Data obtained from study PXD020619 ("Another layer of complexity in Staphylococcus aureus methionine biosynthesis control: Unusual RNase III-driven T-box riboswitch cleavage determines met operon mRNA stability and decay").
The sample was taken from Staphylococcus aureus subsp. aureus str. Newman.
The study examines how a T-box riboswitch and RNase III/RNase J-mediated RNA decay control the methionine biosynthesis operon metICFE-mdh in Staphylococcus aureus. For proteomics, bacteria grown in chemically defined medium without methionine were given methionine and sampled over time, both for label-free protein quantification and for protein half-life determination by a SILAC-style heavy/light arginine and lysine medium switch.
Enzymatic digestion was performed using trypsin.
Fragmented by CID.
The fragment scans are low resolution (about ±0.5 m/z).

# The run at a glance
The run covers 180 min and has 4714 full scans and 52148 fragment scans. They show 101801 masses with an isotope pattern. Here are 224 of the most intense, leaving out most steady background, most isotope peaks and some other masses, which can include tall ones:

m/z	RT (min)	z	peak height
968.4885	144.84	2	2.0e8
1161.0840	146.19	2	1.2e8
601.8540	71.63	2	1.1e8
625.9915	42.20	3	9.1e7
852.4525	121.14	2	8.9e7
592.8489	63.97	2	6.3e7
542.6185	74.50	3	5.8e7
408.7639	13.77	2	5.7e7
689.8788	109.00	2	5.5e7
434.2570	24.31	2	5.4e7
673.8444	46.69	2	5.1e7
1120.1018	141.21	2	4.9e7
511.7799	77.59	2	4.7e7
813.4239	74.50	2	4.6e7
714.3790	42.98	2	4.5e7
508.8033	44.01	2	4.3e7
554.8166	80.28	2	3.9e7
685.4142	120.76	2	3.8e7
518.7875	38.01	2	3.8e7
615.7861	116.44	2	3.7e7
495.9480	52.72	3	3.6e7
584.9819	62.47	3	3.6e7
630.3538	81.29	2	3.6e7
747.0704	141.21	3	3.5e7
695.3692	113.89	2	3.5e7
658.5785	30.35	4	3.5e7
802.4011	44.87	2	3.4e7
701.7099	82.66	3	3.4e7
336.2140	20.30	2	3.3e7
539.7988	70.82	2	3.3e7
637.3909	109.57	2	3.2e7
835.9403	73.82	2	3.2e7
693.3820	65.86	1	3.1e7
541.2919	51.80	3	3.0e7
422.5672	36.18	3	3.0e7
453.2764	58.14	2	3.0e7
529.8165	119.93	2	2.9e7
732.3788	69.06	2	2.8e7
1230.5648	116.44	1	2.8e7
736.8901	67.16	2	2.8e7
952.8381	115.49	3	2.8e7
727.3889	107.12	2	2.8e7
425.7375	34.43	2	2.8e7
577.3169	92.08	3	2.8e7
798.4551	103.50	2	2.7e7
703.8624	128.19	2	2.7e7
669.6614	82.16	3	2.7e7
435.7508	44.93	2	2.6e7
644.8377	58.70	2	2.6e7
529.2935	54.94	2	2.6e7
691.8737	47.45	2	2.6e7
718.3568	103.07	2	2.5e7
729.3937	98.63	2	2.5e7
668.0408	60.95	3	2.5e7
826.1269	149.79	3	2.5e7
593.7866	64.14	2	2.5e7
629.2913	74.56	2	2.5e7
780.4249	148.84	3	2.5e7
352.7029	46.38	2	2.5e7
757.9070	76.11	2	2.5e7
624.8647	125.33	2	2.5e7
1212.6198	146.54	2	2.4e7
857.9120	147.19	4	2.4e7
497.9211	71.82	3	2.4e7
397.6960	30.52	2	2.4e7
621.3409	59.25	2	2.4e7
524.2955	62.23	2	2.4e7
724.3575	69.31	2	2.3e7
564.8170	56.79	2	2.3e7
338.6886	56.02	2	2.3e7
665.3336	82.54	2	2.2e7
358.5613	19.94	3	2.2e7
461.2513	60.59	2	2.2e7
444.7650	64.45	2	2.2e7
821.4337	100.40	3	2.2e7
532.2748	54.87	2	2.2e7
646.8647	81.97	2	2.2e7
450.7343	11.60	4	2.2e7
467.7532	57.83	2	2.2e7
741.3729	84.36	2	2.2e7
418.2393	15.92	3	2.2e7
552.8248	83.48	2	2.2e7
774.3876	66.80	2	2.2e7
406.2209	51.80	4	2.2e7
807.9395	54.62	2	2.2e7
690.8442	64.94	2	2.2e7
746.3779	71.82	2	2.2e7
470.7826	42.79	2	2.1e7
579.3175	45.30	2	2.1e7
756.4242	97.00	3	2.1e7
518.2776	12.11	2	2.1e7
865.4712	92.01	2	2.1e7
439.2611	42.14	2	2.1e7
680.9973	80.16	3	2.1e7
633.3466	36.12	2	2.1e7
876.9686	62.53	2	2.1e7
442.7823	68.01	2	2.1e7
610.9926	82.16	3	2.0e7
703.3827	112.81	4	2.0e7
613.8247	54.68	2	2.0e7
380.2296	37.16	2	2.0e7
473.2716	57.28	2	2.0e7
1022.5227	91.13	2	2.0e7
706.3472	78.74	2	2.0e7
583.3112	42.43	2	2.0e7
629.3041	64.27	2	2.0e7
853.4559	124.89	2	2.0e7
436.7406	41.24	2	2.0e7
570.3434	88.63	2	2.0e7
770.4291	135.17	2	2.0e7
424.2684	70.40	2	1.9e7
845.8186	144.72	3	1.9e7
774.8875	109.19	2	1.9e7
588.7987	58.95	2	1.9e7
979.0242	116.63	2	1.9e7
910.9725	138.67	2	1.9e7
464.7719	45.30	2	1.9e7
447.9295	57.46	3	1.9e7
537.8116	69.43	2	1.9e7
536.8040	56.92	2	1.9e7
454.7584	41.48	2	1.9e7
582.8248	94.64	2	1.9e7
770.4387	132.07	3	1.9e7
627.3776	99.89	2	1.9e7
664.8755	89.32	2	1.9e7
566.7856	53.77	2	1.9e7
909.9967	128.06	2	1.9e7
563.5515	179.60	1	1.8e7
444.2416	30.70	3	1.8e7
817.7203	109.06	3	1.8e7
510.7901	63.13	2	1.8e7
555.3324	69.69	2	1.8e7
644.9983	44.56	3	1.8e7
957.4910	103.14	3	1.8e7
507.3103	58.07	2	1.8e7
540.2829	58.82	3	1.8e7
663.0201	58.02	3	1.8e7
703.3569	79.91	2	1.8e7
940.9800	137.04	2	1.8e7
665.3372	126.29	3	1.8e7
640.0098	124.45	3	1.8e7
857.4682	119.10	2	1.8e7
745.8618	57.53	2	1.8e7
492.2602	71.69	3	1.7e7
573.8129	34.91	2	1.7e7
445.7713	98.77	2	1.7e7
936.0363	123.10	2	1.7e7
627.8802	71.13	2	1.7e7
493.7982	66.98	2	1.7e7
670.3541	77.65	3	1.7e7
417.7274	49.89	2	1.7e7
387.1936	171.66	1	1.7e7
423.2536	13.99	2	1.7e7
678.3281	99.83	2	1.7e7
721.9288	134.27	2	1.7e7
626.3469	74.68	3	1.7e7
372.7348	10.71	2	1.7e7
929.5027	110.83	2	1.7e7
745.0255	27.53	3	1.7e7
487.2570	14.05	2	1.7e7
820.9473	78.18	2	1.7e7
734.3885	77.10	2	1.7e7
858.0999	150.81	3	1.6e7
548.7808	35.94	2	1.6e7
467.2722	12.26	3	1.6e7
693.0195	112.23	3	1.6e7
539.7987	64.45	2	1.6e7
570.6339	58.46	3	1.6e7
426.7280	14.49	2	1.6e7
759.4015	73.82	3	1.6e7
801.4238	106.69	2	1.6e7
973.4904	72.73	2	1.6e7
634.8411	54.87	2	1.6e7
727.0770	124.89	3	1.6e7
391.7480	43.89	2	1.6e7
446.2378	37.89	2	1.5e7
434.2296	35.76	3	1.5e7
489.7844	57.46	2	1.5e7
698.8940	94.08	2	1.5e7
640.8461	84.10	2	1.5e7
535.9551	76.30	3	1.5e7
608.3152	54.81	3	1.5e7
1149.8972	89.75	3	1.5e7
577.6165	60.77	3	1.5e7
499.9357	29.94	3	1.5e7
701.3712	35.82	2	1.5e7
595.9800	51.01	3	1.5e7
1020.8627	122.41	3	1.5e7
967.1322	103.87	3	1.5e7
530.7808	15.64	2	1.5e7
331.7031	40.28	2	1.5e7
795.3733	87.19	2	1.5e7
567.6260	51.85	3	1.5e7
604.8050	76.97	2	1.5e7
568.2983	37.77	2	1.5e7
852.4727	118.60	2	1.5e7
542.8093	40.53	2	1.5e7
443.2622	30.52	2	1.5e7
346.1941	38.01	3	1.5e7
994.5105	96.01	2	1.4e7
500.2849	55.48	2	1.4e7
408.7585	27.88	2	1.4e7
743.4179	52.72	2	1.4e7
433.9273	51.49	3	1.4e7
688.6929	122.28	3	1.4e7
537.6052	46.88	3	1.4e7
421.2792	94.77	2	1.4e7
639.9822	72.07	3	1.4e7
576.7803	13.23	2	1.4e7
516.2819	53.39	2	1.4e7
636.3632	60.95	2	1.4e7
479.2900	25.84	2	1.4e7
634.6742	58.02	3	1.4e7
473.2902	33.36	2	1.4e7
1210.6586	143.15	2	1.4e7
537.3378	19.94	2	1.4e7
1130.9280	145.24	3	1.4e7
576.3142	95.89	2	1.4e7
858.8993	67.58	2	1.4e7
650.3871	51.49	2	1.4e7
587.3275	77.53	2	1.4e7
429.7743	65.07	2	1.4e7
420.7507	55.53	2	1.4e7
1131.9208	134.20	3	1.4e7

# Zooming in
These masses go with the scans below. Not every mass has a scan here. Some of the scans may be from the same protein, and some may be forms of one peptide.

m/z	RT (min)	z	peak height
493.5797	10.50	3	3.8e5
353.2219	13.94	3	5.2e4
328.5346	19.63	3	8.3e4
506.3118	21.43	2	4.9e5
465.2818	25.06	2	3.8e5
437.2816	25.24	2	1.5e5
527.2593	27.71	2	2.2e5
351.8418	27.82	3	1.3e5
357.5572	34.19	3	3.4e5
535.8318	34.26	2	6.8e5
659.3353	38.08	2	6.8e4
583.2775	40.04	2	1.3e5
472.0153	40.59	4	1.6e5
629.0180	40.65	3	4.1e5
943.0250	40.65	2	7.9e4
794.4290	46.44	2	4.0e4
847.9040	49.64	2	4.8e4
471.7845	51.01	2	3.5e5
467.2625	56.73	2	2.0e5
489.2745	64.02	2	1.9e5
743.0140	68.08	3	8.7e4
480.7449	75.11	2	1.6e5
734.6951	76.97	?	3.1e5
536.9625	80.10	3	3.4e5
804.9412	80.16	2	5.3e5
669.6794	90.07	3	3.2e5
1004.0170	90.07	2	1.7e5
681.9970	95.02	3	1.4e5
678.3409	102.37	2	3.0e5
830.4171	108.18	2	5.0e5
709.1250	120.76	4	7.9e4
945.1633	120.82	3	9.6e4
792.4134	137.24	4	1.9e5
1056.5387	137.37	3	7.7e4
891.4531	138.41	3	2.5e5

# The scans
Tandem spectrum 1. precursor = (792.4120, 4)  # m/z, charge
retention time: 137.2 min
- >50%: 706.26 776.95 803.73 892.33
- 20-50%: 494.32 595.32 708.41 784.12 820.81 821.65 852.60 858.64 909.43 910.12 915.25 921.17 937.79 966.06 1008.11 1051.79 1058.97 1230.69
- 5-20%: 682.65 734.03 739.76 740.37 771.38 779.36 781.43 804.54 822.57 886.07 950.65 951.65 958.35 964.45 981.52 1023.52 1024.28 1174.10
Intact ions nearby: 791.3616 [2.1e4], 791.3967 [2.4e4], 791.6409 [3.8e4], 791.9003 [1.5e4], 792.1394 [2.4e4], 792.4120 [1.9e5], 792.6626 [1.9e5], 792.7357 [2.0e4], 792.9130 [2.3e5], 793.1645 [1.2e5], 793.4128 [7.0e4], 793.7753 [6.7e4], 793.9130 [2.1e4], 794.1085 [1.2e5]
Top candidate: GPIHFNLPFRDPLTPDLNATELLTSEMK
Match confidence: strong, 90%
Protein: 2-succinyl-5-enolpyruvyl-6-hydroxy-3-cyclohexene-1-carboxylate synthase (menD, A6QFQ3)
Peak annotations: 494.32: y4, 595.32: y5, 682.65: b18+++, 706.26: b19+++, 708.41: y6, 779.36: b7, 781.43: y14++, 803.73: b14++, 820.81: b22+++, 909.43: b16++, 921.17: b25+++, 950.65: y8, 951.65: y8 isotope, 966.06: b17++, 1023.52: b9, 1051.79: y9, 1058.97: b19++

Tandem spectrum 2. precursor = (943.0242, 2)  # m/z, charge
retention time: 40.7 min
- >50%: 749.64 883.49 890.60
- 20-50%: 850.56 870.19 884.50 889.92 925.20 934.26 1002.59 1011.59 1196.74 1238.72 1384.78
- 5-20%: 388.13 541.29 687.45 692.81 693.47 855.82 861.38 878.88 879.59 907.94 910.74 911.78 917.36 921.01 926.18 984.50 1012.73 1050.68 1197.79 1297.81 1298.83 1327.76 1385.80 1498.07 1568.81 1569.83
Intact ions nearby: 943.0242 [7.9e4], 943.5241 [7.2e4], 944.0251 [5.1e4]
Top candidate: NASDISTGKKPVEQLGIK
Match confidence: very strong, 99%
Protein: Uncharacterized protein (NWMN_0860, A0A0H3K7T7)
Peak annotations: 388.13: b4, 541.29: y5-NH3, 687.45: y6, 749.64: y14++, 850.56: y16++, 870.19: b17++, 883.49: y8, 884.50: y8 isotope, 934.26: prec-H2O++, 984.50: b10-H2O, 1002.59: b10, 1011.59: y9, 1012.73: y9 isotope, 1196.74: y11, 1197.79: y11 isotope, 1297.81: y12, 1298.83: y12 isotope, 1327.76: b13, 1384.78: y13, 1385.80: y13 isotope, 1498.07: y14, 1568.81: b15, 1569.83: b15 isotope

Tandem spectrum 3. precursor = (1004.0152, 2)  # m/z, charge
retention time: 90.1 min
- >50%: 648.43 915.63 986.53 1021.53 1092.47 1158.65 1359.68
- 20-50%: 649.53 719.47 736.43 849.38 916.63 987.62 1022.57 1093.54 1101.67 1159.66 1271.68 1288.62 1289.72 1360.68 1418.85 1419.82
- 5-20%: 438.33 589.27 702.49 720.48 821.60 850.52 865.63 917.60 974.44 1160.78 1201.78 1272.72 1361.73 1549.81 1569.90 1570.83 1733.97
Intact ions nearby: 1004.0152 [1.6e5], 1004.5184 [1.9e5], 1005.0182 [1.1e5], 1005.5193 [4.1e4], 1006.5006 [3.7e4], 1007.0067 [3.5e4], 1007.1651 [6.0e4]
Top candidate: KAEEMFLGDAPVAPIYQK
Match confidence: very strong, 99%
Protein: Uncharacterized protein (NWMN_0860, A0A0H3K7T7)
Peak annotations: 438.33: y3, 589.27: b5, 648.43: y5, 649.53: y5 isotope, 702.49: y6-NH3, 719.47: y6, 720.48: y6 isotope, 736.43: b6, 849.38: b7, 850.52: b7 isotope, 915.63: y8, 916.63: y8 isotope, 986.53: y9, 987.62: y9 isotope, 1021.53: b9, 1022.57: b9 isotope, 1092.47: b10, 1093.54: b10 isotope, 1101.67: y10, 1158.65: y11, 1159.66: y11 isotope, 1271.68: y12, 1272.72: y12 isotope, 1288.62: b12, 1289.72: b12 isotope, 1359.68: b13, 1360.68: b13 isotope, 1418.85: y13, 1419.82: y13 isotope, 1549.81: y14, 1569.90: b15, 1570.83: b15 isotope

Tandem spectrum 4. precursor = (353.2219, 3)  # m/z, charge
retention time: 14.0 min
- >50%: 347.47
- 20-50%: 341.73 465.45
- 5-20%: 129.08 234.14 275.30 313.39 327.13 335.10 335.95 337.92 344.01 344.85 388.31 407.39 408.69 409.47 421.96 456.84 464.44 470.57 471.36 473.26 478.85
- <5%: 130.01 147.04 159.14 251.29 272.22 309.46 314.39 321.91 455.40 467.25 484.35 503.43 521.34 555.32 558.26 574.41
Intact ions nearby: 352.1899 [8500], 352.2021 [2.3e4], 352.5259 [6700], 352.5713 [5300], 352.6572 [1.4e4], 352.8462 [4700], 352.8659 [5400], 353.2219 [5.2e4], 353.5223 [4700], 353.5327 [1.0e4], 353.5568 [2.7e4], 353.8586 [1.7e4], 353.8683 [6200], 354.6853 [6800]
Top candidate: KLNQWLKK
Match confidence: very strong, 99%
Protein: 2-succinyl-5-enolpyruvyl-6-hydroxy-3-cyclohexene-1-carboxylate synthase (menD, A6QFQ3)
Peak annotations: 147.04: y1, 159.14: imm. W, 275.30: y2, 327.13: b5-NH3++ or b5-H2O++, 335.95: b5++, 347.47: prec-H2O+++, 388.31: y3, 408.69: y6++, 465.45: y7++, 484.35: b4, 574.41: y4

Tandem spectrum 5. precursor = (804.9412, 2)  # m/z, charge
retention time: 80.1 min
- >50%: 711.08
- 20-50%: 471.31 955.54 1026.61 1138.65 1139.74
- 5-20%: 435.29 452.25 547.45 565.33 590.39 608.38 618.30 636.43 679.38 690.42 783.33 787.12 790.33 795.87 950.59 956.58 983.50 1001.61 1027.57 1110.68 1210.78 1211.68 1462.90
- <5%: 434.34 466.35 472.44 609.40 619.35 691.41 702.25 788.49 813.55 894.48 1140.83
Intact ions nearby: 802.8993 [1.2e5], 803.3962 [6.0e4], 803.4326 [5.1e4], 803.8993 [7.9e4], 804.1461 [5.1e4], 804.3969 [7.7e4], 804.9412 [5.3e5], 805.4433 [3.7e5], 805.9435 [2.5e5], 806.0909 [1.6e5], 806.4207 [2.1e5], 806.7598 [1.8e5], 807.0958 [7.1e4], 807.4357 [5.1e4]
Top candidate: STPLALAFEAHPNIK
Match confidence: very strong, 99%
Protein: 2-succinyl-5-enolpyruvyl-6-hydroxy-3-cyclohexene-1-carboxylate synthase (menD, A6QFQ3)
Peak annotations: 452.25: b5-H2O, 471.31: y4, 472.44: y4 isotope, 565.33: b6-H2O, 590.39: y5-H2O, 608.38: y5, 609.40: y5 isotope, 636.43: b7-H2O, 679.38: y6, 711.08: y13++, 795.87: prec-H2O++, 955.54: y8, 956.58: y8 isotope, 983.50: b10-H2O, 1001.61: b10, 1026.61: y9, 1027.57: y9 isotope, 1110.68: a11, 1138.65: b11, 1210.78: y11, 1211.68: y11 isotope, 1462.90: b14

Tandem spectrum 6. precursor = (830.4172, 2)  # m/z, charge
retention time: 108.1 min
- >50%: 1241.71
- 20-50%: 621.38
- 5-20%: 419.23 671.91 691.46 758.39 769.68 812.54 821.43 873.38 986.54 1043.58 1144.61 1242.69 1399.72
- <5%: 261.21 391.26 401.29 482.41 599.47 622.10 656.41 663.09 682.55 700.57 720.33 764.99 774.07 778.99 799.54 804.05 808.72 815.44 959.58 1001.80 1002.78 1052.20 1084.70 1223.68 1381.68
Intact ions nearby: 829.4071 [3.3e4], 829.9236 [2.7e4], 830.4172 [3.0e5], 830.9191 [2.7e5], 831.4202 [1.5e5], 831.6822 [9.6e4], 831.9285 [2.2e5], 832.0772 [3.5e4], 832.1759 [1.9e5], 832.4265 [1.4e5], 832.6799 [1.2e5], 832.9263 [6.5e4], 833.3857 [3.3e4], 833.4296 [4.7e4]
Top candidate: LFGTPTGLDFEYTAK
Match confidence: very strong, 99%
Protein: 2-succinyl-5-enolpyruvyl-6-hydroxy-3-cyclohexene-1-carboxylate synthase (menD, A6QFQ3)
Peak annotations: 261.21: b2, 391.26: a4, 401.29: b4-H2O, 419.23: b4, 482.41: y4, 599.47: b6-H2O, 621.38: y11++, 656.41: b7-H2O, 671.91: y12++, 691.46: y13-H2O++, 700.57: y13++, 758.39: y6, 764.99: y14-H2O++, 774.07: y14++, 821.43: prec-H2O++, 873.38: y7, 986.54: y8, 1043.58: y9, 1144.61: y10, 1223.68: y11-H2O, 1241.71: y11, 1242.69: y11 isotope, 1381.68: y13-H2O, 1399.72: y13

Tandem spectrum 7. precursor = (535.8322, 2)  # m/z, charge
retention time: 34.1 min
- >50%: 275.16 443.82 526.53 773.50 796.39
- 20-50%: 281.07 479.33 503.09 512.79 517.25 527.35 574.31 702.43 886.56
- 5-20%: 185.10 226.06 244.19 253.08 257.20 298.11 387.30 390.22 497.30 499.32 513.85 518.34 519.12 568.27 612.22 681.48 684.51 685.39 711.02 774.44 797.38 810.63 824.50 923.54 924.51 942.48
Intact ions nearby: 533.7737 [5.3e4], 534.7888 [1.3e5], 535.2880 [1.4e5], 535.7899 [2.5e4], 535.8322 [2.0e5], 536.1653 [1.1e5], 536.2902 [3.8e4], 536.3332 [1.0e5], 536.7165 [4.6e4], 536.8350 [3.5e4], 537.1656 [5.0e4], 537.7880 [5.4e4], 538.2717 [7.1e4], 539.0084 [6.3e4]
Top candidate: LAIAQAIDKK
Match confidence: very strong, 99%
Protein: Uncharacterized protein (NWMN_0860, A0A0H3K7T7)
Peak annotations: 185.10: b2, 257.20: y2-H2O, 275.16: y2, 298.11: b3, 387.30: y7++, 390.22: y3, 443.82: y8++, 479.33: y9++, 497.30: b5, 526.53: prec-H2O++, 568.27: b6, 574.31: y5, 681.48: b7, 684.51: y6-H2O, 685.39: y6-NH3, 702.43: y6, 773.50: y7, 774.44: y7 isotope, 796.39: b8, 797.38: b8 isotope, 886.56: y8

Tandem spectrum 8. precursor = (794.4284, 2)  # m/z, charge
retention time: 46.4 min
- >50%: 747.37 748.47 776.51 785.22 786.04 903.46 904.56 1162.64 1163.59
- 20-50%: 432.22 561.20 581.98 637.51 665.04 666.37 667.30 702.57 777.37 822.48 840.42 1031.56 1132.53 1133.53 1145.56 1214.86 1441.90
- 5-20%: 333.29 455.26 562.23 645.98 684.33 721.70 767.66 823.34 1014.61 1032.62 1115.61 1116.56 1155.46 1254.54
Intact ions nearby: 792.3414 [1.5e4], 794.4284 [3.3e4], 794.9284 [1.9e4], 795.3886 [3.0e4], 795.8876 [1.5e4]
Top candidate: LALQPNERYENLK
Match confidence: very strong, 99%
Protein: Uncharacterized protein (NWMN_0860, A0A0H3K7T7)
Peak annotations: 581.98: y9++, 637.51: b6, 645.98: y10++, 665.04: b11++, 666.37: y5, 702.57: y11++, 721.70: b12++, 785.22: prec-H2O++, 822.48: y6, 1145.56: y9-NH3, 1162.64: y9, 1163.59: y9 isotope, 1214.86: b10, 1441.90: b12

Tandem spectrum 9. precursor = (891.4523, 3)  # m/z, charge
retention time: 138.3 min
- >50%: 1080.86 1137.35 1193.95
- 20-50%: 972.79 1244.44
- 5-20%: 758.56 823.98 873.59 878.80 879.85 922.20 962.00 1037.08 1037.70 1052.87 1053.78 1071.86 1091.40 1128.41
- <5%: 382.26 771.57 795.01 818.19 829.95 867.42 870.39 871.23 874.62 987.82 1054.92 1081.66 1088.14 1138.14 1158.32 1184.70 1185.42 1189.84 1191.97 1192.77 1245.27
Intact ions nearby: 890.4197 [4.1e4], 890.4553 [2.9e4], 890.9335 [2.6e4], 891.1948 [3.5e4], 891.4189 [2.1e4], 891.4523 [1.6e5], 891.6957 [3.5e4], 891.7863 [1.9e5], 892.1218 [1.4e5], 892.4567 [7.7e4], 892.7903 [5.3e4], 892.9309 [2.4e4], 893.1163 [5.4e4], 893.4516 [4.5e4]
Top candidate: NATLLSETSTIYELITNREDNFK
Match confidence: very strong, 99%
Protein: 2-succinyl-5-enolpyruvyl-6-hydroxy-3-cyclohexene-1-carboxylate synthase (menD, A6QFQ3)
Peak annotations: 382.26: b4-H2O, 758.56: y19+++, 771.57: y12++, 823.98: y21-H2O+++, 829.95: y21+++, 922.20: y15++ or y7, 972.79: y16++, 1037.08: y17++, 1080.86: y18++, 1128.41: y19-H2O++ or y19-NH3++, 1137.35: y19++, 1184.70: y20-H2O++, 1193.95: y20++, 1244.44: y21++

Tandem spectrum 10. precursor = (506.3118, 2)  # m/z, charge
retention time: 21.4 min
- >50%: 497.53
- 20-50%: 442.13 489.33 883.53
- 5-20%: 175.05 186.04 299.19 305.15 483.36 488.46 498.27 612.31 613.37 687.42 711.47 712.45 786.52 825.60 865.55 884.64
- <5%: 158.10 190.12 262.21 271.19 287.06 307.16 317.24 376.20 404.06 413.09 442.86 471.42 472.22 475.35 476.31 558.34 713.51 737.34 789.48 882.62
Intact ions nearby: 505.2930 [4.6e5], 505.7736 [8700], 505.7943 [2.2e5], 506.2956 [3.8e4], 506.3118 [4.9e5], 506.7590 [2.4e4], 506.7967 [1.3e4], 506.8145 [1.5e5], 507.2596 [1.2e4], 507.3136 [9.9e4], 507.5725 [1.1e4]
Top candidate: KPVEQLGIK
Match confidence: very strong, 99%
Protein: Uncharacterized protein (NWMN_0860, A0A0H3K7T7)
Peak annotations: 299.19: y3-H2O, 307.16: b3-H2O, 317.24: y3, 442.13: y8++, 497.53: prec-H2O++, 498.27: prec-NH3++, 558.34: y5, 687.42: y6, 786.52: y7, 865.55: b8, 883.53: y8, 884.64: y8 isotope

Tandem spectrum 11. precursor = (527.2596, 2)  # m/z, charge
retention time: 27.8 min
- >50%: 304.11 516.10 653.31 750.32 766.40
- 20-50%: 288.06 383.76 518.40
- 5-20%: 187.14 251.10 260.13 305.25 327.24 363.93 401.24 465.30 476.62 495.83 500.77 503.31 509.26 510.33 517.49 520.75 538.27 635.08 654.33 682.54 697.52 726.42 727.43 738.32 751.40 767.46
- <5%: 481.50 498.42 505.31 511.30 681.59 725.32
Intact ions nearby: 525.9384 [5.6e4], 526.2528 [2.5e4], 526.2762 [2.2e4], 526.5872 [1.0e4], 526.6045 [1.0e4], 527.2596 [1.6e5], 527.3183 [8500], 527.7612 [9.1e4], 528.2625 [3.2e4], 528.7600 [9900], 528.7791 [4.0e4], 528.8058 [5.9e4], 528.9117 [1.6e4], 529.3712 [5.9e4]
Top candidate: TWIHPDER
Match confidence: very strong, 99%
Protein: 2-succinyl-5-enolpyruvyl-6-hydroxy-3-cyclohexene-1-carboxylate synthase (menD, A6QFQ3)
Peak annotations: 260.13: a2, 288.06: b2, 304.11: y2, 327.24: y5++, 383.76: y6++, 401.24: b3, 476.62: y7++, 516.10: y4, 518.40: prec-H2O++, 538.27: b4, 653.31: y5, 654.33: y5 isotope, 750.32: b6, 751.40: b6 isotope, 766.40: y6, 767.46: y6 isotope

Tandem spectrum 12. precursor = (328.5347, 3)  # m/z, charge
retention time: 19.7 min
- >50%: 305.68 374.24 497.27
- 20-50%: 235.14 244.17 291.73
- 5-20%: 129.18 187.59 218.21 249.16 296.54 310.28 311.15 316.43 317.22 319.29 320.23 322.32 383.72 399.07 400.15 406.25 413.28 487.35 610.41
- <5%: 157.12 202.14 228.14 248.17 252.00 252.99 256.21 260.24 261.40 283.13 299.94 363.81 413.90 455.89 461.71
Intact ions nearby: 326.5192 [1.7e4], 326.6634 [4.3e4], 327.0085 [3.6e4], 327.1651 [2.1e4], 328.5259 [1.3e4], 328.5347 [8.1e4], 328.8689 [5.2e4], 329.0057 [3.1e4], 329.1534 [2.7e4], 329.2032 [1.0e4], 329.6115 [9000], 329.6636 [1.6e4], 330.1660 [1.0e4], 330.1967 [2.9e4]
Top candidate: GDKPVLGVAK
Match confidence: very strong, 99%
Protein: Uncharacterized protein (NWMN_0860, A0A0H3K7T7)
Peak annotations: 187.59: y4++, 218.21: y2, 244.17: y5++, 249.16: b5++, 283.13: b3-H2O, 305.68: b6++, 317.22: y3, 374.24: y4, 383.72: b8++, 406.25: y8++, 487.35: y5, 497.27: b5, 610.41: b6

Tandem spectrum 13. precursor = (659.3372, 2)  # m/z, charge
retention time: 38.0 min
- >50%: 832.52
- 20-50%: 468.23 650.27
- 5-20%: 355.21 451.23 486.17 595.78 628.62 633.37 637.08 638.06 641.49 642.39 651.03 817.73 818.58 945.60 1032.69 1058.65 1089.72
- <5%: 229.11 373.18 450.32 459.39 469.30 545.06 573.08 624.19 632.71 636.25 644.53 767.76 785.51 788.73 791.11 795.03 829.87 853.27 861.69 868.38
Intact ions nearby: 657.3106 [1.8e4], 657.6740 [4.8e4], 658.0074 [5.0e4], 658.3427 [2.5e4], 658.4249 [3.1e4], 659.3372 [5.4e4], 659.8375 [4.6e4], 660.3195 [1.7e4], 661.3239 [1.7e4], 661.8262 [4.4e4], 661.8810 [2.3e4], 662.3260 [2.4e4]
Top candidate: NNGSIPSDTLTAK
Match confidence: strong, 90%
Protein: Uncharacterized protein (NWMN_0860, A0A0H3K7T7)
Peak annotations: 229.11: b2, 355.21: b4-H2O, 373.18: b4, 468.23: b5-H2O, 486.17: b5, 650.27: prec-H2O++, 785.51: b8, 832.52: y8, 868.38: b9-H2O, 945.60: y9, 1032.69: y10, 1089.72: y11

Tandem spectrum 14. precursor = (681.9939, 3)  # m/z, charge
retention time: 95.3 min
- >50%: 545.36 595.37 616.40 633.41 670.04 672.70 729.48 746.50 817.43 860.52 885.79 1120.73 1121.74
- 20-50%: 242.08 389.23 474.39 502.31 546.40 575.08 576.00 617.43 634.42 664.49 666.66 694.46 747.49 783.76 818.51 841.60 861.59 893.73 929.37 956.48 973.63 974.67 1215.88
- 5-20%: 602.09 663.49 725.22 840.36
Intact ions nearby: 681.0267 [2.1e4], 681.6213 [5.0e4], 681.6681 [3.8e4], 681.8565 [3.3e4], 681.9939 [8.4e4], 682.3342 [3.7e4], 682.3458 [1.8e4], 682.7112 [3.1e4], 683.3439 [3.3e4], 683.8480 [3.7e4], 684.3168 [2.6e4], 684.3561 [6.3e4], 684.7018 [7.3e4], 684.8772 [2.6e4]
Top candidate: WSN[Deamidated]GDKVTAQDFVYAWR
Match confidence: moderate, 65%
Close rivals: other [very weak, 35%]
Protein: Uncharacterized protein (NWMN_0860, A0A0H3K7T7), if the peptide is right
Peak annotations: 389.23: b3, 595.37: y4, 602.09: b11++, 694.46: y5, 725.22: b13++, 841.60: y6, 885.79: y15++, 929.37: y16++, 956.48: y7

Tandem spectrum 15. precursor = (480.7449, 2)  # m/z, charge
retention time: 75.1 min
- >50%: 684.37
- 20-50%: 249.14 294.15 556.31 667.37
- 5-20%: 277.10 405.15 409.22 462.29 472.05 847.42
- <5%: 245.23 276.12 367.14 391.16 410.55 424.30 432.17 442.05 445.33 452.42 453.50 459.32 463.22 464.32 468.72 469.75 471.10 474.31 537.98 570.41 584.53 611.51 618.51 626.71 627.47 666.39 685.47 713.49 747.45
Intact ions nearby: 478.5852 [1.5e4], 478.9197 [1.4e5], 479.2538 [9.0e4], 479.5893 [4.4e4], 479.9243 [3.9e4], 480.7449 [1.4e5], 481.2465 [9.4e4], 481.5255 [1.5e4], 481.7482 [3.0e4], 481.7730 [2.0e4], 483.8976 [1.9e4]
Top candidate: LYQFDFK
Match confidence: very strong, 99%
Protein: 2-succinyl-5-enolpyruvyl-6-hydroxy-3-cyclohexene-1-carboxylate synthase (menD, A6QFQ3)
Peak annotations: 249.14: a2, 276.12: y2-H2O, 277.10: b2, 294.15: y2, 391.16: y3-H2O, 405.15: b3, 409.22: y3, 424.30: y6++, 472.05: prec-H2O++, 556.31: y4, 666.39: y5-H2O, 667.37: b5, 684.37: y5, 685.47: y5 isotope, 847.42: y6

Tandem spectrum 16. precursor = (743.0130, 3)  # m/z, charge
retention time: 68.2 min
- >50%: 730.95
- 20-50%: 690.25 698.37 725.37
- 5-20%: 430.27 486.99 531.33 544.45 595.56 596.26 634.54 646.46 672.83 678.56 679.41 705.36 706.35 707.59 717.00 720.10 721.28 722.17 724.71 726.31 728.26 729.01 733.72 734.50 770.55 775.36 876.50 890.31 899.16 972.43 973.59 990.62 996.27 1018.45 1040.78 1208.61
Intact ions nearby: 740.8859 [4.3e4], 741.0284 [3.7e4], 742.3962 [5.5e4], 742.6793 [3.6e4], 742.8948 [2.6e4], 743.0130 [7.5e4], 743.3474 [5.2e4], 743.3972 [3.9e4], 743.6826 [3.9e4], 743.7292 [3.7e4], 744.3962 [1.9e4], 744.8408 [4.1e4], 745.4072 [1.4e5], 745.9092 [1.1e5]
Top candidate: ELGKNEVTFSMNTEDTPDAK picked at isotope +1
Match confidence: moderate, 80%
Close rivals: ELGKNELSFSMNTEDTPDAK picked at isotope +1 [very weak, 20%]
Another sequence also explains some of the peaks.
Protein: Uncharacterized protein (NWMN_0860, A0A0H3K7T7), if the peptide is right
Peak annotations under the best match: 430.27: y4, 531.33: y5, 544.45: b10-H2O++, 646.46: y6, 678.56: y12++, 720.10: y13-H2O++, 729.01: y13++, 770.55: b7, 775.36: y7, 876.50: y8, 899.16: b16++, 972.43: y9-H2O, 990.62: y9, 1018.45: b9, 1208.61: y11

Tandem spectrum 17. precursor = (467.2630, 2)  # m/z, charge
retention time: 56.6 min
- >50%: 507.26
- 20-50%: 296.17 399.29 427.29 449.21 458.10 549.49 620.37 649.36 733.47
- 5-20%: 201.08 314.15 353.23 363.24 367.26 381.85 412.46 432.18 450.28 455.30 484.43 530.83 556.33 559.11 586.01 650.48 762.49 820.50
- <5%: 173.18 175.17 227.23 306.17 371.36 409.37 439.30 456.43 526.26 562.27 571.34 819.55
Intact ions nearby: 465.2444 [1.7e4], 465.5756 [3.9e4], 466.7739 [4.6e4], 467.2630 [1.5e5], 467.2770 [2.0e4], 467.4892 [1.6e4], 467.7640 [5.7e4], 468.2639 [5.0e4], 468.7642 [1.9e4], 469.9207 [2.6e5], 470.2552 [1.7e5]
Top candidate: ISLIGSGMR
Match confidence: very strong, 99%
Protein: Aspartokinase (lysC, A0A0H3K8H6)
Peak annotations: 173.18: a2, 175.17: y1, 201.08: b2, 296.17: b3-H2O, 306.17: y2, 314.15: b3, 363.24: y3, 367.26: y7++, 399.29: a4, 409.37: b4-H2O, 427.29: b4, 432.18: y4-H2O, 450.28: y4, 458.10: prec-H2O++, 484.43: b5, 507.26: y5, 571.34: b6, 620.37: y6, 733.47: y7, 820.50: y8

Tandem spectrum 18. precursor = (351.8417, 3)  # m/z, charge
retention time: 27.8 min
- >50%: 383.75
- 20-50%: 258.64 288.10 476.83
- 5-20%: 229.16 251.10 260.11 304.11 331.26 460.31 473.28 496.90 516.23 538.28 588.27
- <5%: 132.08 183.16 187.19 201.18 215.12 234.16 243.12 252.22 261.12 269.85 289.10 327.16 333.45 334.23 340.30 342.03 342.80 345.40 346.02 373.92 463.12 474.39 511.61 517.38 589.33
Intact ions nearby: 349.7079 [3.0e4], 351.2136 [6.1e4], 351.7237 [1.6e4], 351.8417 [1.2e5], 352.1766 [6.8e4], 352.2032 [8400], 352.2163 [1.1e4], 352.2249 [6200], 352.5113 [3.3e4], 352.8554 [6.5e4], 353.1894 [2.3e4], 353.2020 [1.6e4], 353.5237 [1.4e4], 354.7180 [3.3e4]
Same neutral mass as scan 11, at another charge and at about the same time. The peaks in common include that scan's b2, b4, y2, y4, y5++, y6++ and y7++.
Top candidate: TWIHPDER
Match confidence: very strong, 99%
Protein: 2-succinyl-5-enolpyruvyl-6-hydroxy-3-cyclohexene-1-carboxylate synthase (menD, A6QFQ3)
Peak annotations: 258.64: y4++, 260.11: a2, 288.10: b2, 304.11: y2, 327.16: y5++, 383.75: y6++, 476.83: y7++, 516.23: y4, 517.38: y4 isotope, 538.28: b4

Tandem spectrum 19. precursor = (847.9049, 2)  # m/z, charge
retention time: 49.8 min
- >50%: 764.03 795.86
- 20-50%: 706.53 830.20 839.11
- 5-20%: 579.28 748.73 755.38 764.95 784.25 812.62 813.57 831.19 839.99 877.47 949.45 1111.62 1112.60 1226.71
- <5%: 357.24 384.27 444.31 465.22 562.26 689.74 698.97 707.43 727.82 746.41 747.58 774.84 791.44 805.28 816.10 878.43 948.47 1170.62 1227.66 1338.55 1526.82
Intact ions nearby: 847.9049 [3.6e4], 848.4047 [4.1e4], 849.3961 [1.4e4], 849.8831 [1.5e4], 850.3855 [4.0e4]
Top candidate: APN[Deamidated]GKDYASTMNSPLK
Match confidence: moderate, 65%
Close rivals: APNGKDYASTMN[Deamidated]SPLK [very weak, 20%]; other [very weak, 15%]
The site of the modification is ambiguous.
Protein: Uncharacterized protein (NWMN_0860, A0A0H3K7T7)
Peak annotations under the best match: 357.24: y3, 444.31: y4, 706.53: y13++, 747.58: b7, 764.03: y14++, 812.62: y15++, 839.11: prec-H2O++, 877.47: y8, 878.43: y8 isotope, 948.47: y9, 1111.62: y10, 1112.60: y10 isotope, 1226.71: y11, 1227.66: y11 isotope, 1338.55: b13, 1526.82: y14

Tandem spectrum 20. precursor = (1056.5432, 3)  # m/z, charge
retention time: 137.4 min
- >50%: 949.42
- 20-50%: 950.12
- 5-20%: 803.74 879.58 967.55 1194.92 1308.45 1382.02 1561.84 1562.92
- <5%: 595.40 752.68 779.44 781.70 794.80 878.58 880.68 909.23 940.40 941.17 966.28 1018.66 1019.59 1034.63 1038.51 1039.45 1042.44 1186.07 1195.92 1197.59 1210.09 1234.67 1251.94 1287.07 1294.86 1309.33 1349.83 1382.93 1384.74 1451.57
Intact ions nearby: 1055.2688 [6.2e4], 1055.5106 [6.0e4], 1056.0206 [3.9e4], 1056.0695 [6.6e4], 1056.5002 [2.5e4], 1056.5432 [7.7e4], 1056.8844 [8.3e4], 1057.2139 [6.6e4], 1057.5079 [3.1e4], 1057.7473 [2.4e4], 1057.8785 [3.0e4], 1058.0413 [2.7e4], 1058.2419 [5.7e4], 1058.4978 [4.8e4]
Compared with scan 1, the neutral mass is about 0.99 Da heavier. Shared peaks include that scan's b7, b14++, b17++ and y5.
Top candidate: GPIHFNLPFRDPLTPDLN[Deamidated]ATELLTSEMK
Match confidence: weak, 60%
Close rivals: GPIHFNLPFRDPLTPDLNATELLTSEMK picked at isotope +1 [very weak, 5%]; other [very weak, 35%]
The extra dalton could be deamidation or an isotope peak.
Protein: 2-succinyl-5-enolpyruvyl-6-hydroxy-3-cyclohexene-1-carboxylate synthase (menD, A6QFQ3), if the peptide is right
Peak annotations under the best match: 595.40: y5, 779.44: b7, 803.74: b14++, 950.12: y8, 966.28: b17++, 1194.92: y21++, 1251.94: y22++, 1294.86: b11

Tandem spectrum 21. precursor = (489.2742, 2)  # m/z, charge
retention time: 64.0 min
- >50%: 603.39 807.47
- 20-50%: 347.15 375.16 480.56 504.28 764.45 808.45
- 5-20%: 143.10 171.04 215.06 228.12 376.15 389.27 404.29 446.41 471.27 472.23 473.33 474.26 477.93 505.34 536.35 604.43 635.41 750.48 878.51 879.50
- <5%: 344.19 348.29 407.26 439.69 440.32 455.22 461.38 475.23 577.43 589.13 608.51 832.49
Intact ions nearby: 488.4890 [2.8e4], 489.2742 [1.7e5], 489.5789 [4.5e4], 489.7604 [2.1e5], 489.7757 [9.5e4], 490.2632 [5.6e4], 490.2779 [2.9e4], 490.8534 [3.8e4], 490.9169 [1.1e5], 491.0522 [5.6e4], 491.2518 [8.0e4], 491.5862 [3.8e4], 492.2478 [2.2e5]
Top candidate: VAGFVDTLR
Match confidence: very strong, 99%
Protein: Ribose transcriptional repressor RbsR (rbsR, A0A0H3K6J1)
Peak annotations: 143.10: a2, 171.04: b2, 228.12: b3, 375.16: b4, 376.15: b4 isotope, 389.27: y3, 404.29: y7++, 439.69: y8++, 474.26: b5, 475.23: b5 isotope, 480.56: prec-H2O++, 504.28: y4, 505.34: y4 isotope, 603.39: y5, 604.43: y5 isotope, 750.48: y6, 807.47: y7, 808.45: y7 isotope, 878.51: y8

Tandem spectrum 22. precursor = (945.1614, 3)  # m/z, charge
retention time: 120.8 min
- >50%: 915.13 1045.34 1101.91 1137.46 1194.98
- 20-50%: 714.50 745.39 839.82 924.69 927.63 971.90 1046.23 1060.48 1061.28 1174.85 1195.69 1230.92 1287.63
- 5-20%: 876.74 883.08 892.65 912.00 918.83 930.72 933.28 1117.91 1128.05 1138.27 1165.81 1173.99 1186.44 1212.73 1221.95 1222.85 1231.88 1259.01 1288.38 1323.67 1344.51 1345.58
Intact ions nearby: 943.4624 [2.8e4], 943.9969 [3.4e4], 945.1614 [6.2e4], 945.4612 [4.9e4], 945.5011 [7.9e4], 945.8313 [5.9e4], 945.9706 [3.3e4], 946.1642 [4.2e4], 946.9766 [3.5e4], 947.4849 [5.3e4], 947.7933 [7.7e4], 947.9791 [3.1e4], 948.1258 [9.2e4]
Top candidate: TSEKDALFISNSMPIRDVDNLLLNK
Match confidence: very strong, 99%
Protein: 2-succinyl-5-enolpyruvyl-6-hydroxy-3-cyclohexene-1-carboxylate synthase (menD, A6QFQ3)
Peak annotations: 714.50: y6, 745.39: b7, 839.82: y22+++, 892.65: b8, 915.13: y16++, 971.90: y17++, 1045.34: y18++, 1060.48: b19++, 1101.91: y19++, 1117.91: b20++, 1137.46: y20++, 1173.99: b21++, 1194.98: y21++, 1230.92: b22++, 1259.01: y22++, 1287.63: b23++, 1323.67: y23++, 1344.51: b24++

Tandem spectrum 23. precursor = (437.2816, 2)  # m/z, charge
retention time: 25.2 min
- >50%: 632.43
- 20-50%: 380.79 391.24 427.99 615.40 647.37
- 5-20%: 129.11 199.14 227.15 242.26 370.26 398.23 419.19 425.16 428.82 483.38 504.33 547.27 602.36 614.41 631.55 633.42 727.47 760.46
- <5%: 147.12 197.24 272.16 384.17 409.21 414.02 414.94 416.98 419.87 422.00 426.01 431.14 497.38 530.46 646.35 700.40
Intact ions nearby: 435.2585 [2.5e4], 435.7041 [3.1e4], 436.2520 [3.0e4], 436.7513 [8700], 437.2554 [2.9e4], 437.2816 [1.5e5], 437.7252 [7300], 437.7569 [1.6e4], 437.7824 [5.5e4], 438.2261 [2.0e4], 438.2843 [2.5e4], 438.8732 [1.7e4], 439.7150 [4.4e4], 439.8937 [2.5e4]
Top candidate: IKQLPFK
Match confidence: strong, 85%
Close rivals: other [very weak, 15%]
Protein: Uncharacterized protein (NWMN_0860, A0A0H3K7T7)
Peak annotations: 129.11: y1-H2O, 147.12: y1, 242.26: b2, 370.26: b3, 380.79: y6++, 391.24: y3, 483.38: b4, 504.33: y4, 614.41: y5-H2O, 615.40: y5-NH3, 632.43: y5, 633.42: y5 isotope, 727.47: b6, 760.46: y6

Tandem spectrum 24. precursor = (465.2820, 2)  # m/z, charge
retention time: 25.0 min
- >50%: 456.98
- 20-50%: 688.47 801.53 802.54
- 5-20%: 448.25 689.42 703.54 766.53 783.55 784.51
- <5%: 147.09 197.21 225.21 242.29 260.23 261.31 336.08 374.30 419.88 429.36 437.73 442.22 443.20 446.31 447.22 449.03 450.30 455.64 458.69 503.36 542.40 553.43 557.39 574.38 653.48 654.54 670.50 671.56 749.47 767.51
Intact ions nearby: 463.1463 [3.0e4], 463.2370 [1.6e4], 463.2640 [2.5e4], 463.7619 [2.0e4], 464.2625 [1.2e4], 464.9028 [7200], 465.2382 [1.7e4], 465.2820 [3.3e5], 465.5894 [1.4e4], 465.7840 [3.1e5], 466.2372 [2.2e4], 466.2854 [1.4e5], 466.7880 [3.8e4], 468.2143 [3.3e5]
Relative to scan 4, this peptide measures about 128.09 Da lighter. The peaks in common include scan 4's y1. Moved by the same mass: that scan's y3 to 260.23 (y2 here), y4 to 446.31 (y3 here).
Top candidate: KLNQWLK
Match confidence: strong, 95%
Protein: 2-succinyl-5-enolpyruvyl-6-hydroxy-3-cyclohexene-1-carboxylate synthase (menD, A6QFQ3)
Peak annotations: 147.09: y1, 260.23: y2, 446.31: y3, 653.48: b5-NH3, 654.54: b5-NH3 isotope, 670.50: b5, 671.56: b5 isotope, 688.47: y5, 689.42: y5 isotope, 766.53: b6-NH3, 767.51: b6-NH3 isotope, 783.55: b6, 801.53: y6

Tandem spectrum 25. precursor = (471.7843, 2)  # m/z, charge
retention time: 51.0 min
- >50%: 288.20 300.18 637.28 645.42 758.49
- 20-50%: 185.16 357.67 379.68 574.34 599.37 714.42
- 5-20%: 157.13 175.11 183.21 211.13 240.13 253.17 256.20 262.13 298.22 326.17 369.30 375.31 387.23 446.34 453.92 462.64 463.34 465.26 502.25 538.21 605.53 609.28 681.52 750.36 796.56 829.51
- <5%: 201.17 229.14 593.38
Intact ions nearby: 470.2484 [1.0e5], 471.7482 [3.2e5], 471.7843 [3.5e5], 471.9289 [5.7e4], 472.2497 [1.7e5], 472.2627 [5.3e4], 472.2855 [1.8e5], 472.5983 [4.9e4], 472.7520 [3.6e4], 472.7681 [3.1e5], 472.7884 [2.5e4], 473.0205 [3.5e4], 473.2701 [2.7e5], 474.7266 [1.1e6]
Against scan 7, this peptide measures about 128.10 Da lighter. The peaks in common include that scan's b2, b3, b7 and b8. Moved by the same mass: that scan's b5 to 369.30 (b4 here), y3 to 262.13 (y2 here), y5 to 446.34 (y4 here), y6 to 574.34 (y5 here), y7 to 645.42 (y6 here).
Top candidate: LAIAQAIDK
Match confidence: very strong, 99%
Protein: Uncharacterized protein (NWMN_0860, A0A0H3K7T7)
Peak annotations: 157.13: a2, 185.16: b2, 262.13: y2, 298.22: b3, 369.30: b4, 375.31: y3, 379.68: y7++, 446.34: y4, 462.64: prec-H2O++, 574.34: y5, 645.42: y6, 681.52: b7, 758.49: y7, 796.56: b8, 829.51: y8

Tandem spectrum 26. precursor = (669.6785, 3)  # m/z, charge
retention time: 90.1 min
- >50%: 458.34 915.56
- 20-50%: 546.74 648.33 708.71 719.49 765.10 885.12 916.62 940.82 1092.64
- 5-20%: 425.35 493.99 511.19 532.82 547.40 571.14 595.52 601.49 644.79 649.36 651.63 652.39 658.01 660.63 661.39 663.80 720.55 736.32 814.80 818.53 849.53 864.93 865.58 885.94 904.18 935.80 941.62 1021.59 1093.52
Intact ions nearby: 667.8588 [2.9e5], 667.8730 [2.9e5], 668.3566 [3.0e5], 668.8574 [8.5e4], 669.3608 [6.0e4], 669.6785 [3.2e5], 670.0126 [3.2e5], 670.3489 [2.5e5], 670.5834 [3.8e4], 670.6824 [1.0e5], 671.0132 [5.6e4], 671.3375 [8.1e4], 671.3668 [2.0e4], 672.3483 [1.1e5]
Same neutral mass as scan 3, in a different charge state and at about the same time. The peaks in common include scan 3's b6, b7, b9, b10, y5, y6 and y8.
Top candidate: KAEEMFLGDAPVAPIYQK
Match confidence: very strong, 99%
Protein: Uncharacterized protein (NWMN_0860, A0A0H3K7T7)
Peak annotations: 425.35: b7++, 458.34: b4 or y8++, 493.99: y9++, 511.19: b9++, 546.74: b10++, 595.52: b11++, 644.79: b12++, 648.33: y5, 649.36: y5 isotope, 663.80: prec-H2O+++, 719.49: y6, 720.55: y6 isotope, 736.32: b6, 818.53: y7, 849.53: b7, 915.56: y8, 916.62: y8 isotope, 1021.59: b9, 1092.64: b10, 1093.52: b10 isotope

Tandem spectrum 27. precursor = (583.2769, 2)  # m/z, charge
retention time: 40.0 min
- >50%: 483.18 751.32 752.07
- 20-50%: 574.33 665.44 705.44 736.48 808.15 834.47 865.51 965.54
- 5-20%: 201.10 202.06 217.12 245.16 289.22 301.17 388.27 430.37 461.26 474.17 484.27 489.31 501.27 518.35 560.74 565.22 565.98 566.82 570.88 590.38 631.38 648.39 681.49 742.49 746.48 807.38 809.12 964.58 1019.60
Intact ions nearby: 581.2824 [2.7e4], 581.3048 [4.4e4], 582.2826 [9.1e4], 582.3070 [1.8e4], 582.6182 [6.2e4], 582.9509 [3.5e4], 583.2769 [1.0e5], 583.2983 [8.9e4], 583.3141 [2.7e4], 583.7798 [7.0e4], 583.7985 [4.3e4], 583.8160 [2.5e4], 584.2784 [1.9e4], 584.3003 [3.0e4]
Top candidate: SLMEDTTVNR
Match confidence: very strong, 99%
Protein: 2-succinyl-5-enolpyruvyl-6-hydroxy-3-cyclohexene-1-carboxylate synthase (menD, A6QFQ3)
Peak annotations: 201.10: b2, 289.22: y2, 388.27: y3, 461.26: b4, 483.18: y8++, 489.31: y4, 574.33: prec-H2O++, 590.38: y5, 705.44: y6, 834.47: y7, 965.54: y8

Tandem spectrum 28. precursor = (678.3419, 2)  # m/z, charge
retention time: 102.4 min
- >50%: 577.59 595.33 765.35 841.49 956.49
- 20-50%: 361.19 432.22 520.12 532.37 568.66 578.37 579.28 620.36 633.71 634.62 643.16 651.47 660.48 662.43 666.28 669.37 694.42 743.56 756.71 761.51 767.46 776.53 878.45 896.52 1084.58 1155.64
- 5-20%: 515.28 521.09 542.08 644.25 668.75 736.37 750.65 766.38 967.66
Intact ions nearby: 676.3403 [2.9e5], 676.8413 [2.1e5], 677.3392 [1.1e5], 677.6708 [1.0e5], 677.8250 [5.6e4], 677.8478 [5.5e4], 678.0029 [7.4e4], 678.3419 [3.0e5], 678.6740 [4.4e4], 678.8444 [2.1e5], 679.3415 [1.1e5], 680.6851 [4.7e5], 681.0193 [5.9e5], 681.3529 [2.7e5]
Top candidate: VTAQDFVYAWR
Match confidence: very strong, 99%
Protein: Uncharacterized protein (NWMN_0860, A0A0H3K7T7)
Peak annotations: 361.19: y2, 432.22: y3, 515.28: b5, 595.33: y4, 662.43: b6, 669.37: prec-H2O++, 694.42: y5, 761.51: b7, 841.49: y6, 896.52: a8, 956.49: y7, 1084.58: y8, 1155.64: y9

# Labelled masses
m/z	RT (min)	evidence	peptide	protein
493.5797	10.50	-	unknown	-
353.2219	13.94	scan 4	KLNQWLKK	menD
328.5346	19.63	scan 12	GDKPVLGVAK	Uncharacterized protein (A0A0H3K7T7)
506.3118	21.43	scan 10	KPVEQLGIK	Uncharacterized protein (A0A0H3K7T7)
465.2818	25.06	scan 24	KLNQWLK	menD
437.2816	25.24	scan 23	IKQLPFK	Uncharacterized protein (A0A0H3K7T7)
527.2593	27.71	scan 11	TWIHPDER	menD
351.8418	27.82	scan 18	TWIHPDER	menD
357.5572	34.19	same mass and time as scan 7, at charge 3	LAIAQAIDKK	Uncharacterized protein (A0A0H3K7T7)
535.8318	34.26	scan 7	LAIAQAIDKK	Uncharacterized protein (A0A0H3K7T7)
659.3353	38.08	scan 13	NNGSIPSDTLTAK	Uncharacterized protein (A0A0H3K7T7)
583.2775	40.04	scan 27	SLMEDTTVNR	menD
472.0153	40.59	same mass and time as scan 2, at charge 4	NASDISTGKKPVEQLGIK	Uncharacterized protein (A0A0H3K7T7)
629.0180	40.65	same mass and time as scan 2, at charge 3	NASDISTGKKPVEQLGIK	Uncharacterized protein (A0A0H3K7T7)
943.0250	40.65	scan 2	NASDISTGKKPVEQLGIK	Uncharacterized protein (A0A0H3K7T7)
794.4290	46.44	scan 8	LALQPNERYENLK	Uncharacterized protein (A0A0H3K7T7)
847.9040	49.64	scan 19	APN[Deamidated]GKDYASTMNSPLK (site uncertain)	Uncharacterized protein (A0A0H3K7T7)
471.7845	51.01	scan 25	LAIAQAIDK	Uncharacterized protein (A0A0H3K7T7)
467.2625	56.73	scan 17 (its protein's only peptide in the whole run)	ISLIGSGMR	lysC (rests on one peptide)
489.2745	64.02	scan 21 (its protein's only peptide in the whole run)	VAGFVDTLR	rbsR (rests on one peptide)
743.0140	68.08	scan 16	ELGKNEVTFSMNTEDTPDAK picked at isotope +1 (uncertain)	Uncharacterized protein (A0A0H3K7T7), if the peptide is right
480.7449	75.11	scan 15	LYQFDFK	menD
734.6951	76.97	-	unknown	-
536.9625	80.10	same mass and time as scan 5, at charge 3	STPLALAFEAHPNIK	menD
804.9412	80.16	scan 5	STPLALAFEAHPNIK	menD
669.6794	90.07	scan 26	KAEEMFLGDAPVAPIYQK	Uncharacterized protein (A0A0H3K7T7)
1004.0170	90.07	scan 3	KAEEMFLGDAPVAPIYQK	Uncharacterized protein (A0A0H3K7T7)
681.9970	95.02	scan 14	WSN[Deamidated]GDKVTAQDFVYAWR (uncertain)	Uncharacterized protein (A0A0H3K7T7), if the peptide is right
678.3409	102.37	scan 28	VTAQDFVYAWR	Uncharacterized protein (A0A0H3K7T7)
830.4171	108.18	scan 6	LFGTPTGLDFEYTAK	menD
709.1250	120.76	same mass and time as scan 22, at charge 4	TSEKDALFISNSMPIRDVDNLLLNK	menD
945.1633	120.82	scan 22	TSEKDALFISNSMPIRDVDNLLLNK	menD
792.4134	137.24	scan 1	GPIHFNLPFRDPLTPDLNATELLTSEMK	menD
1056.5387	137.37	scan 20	GPIHFNLPFRDPLTPDLN[Deamidated]ATELLTSEMK (uncertain)	menD, if the peptide is right
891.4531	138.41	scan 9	NATLLSETSTIYELITNREDNFK	menD

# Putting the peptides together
- Scans 1, 4, 5, 6, 9, 11, 15, 18, 22, 24 and 27: 10 peptides of 2-succinyl-5-enolpyruvyl-6-hydroxy-3-cyclohexene-1-carboxylate synthase (menD, A6QFQ3). These scans cover residues 35-57, 167-194, 289-296, 331-340, 379-403, 487-508 and 518-540 of its 557 residues. Scan 20 may belong here too.
- Scans 2, 3, 7, 8, 10, 12, 13, 19, 23, 25, 26 and 28: 11 peptides of Uncharacterized protein (NWMN_0860, A0A0H3K7T7). These scans cover residues 73-82, 110-120, 140-157, 309-318, 326-338, 343-358, 414-420 and 479-509 of its 551 residues. Scans 14 and 16 may belong here too.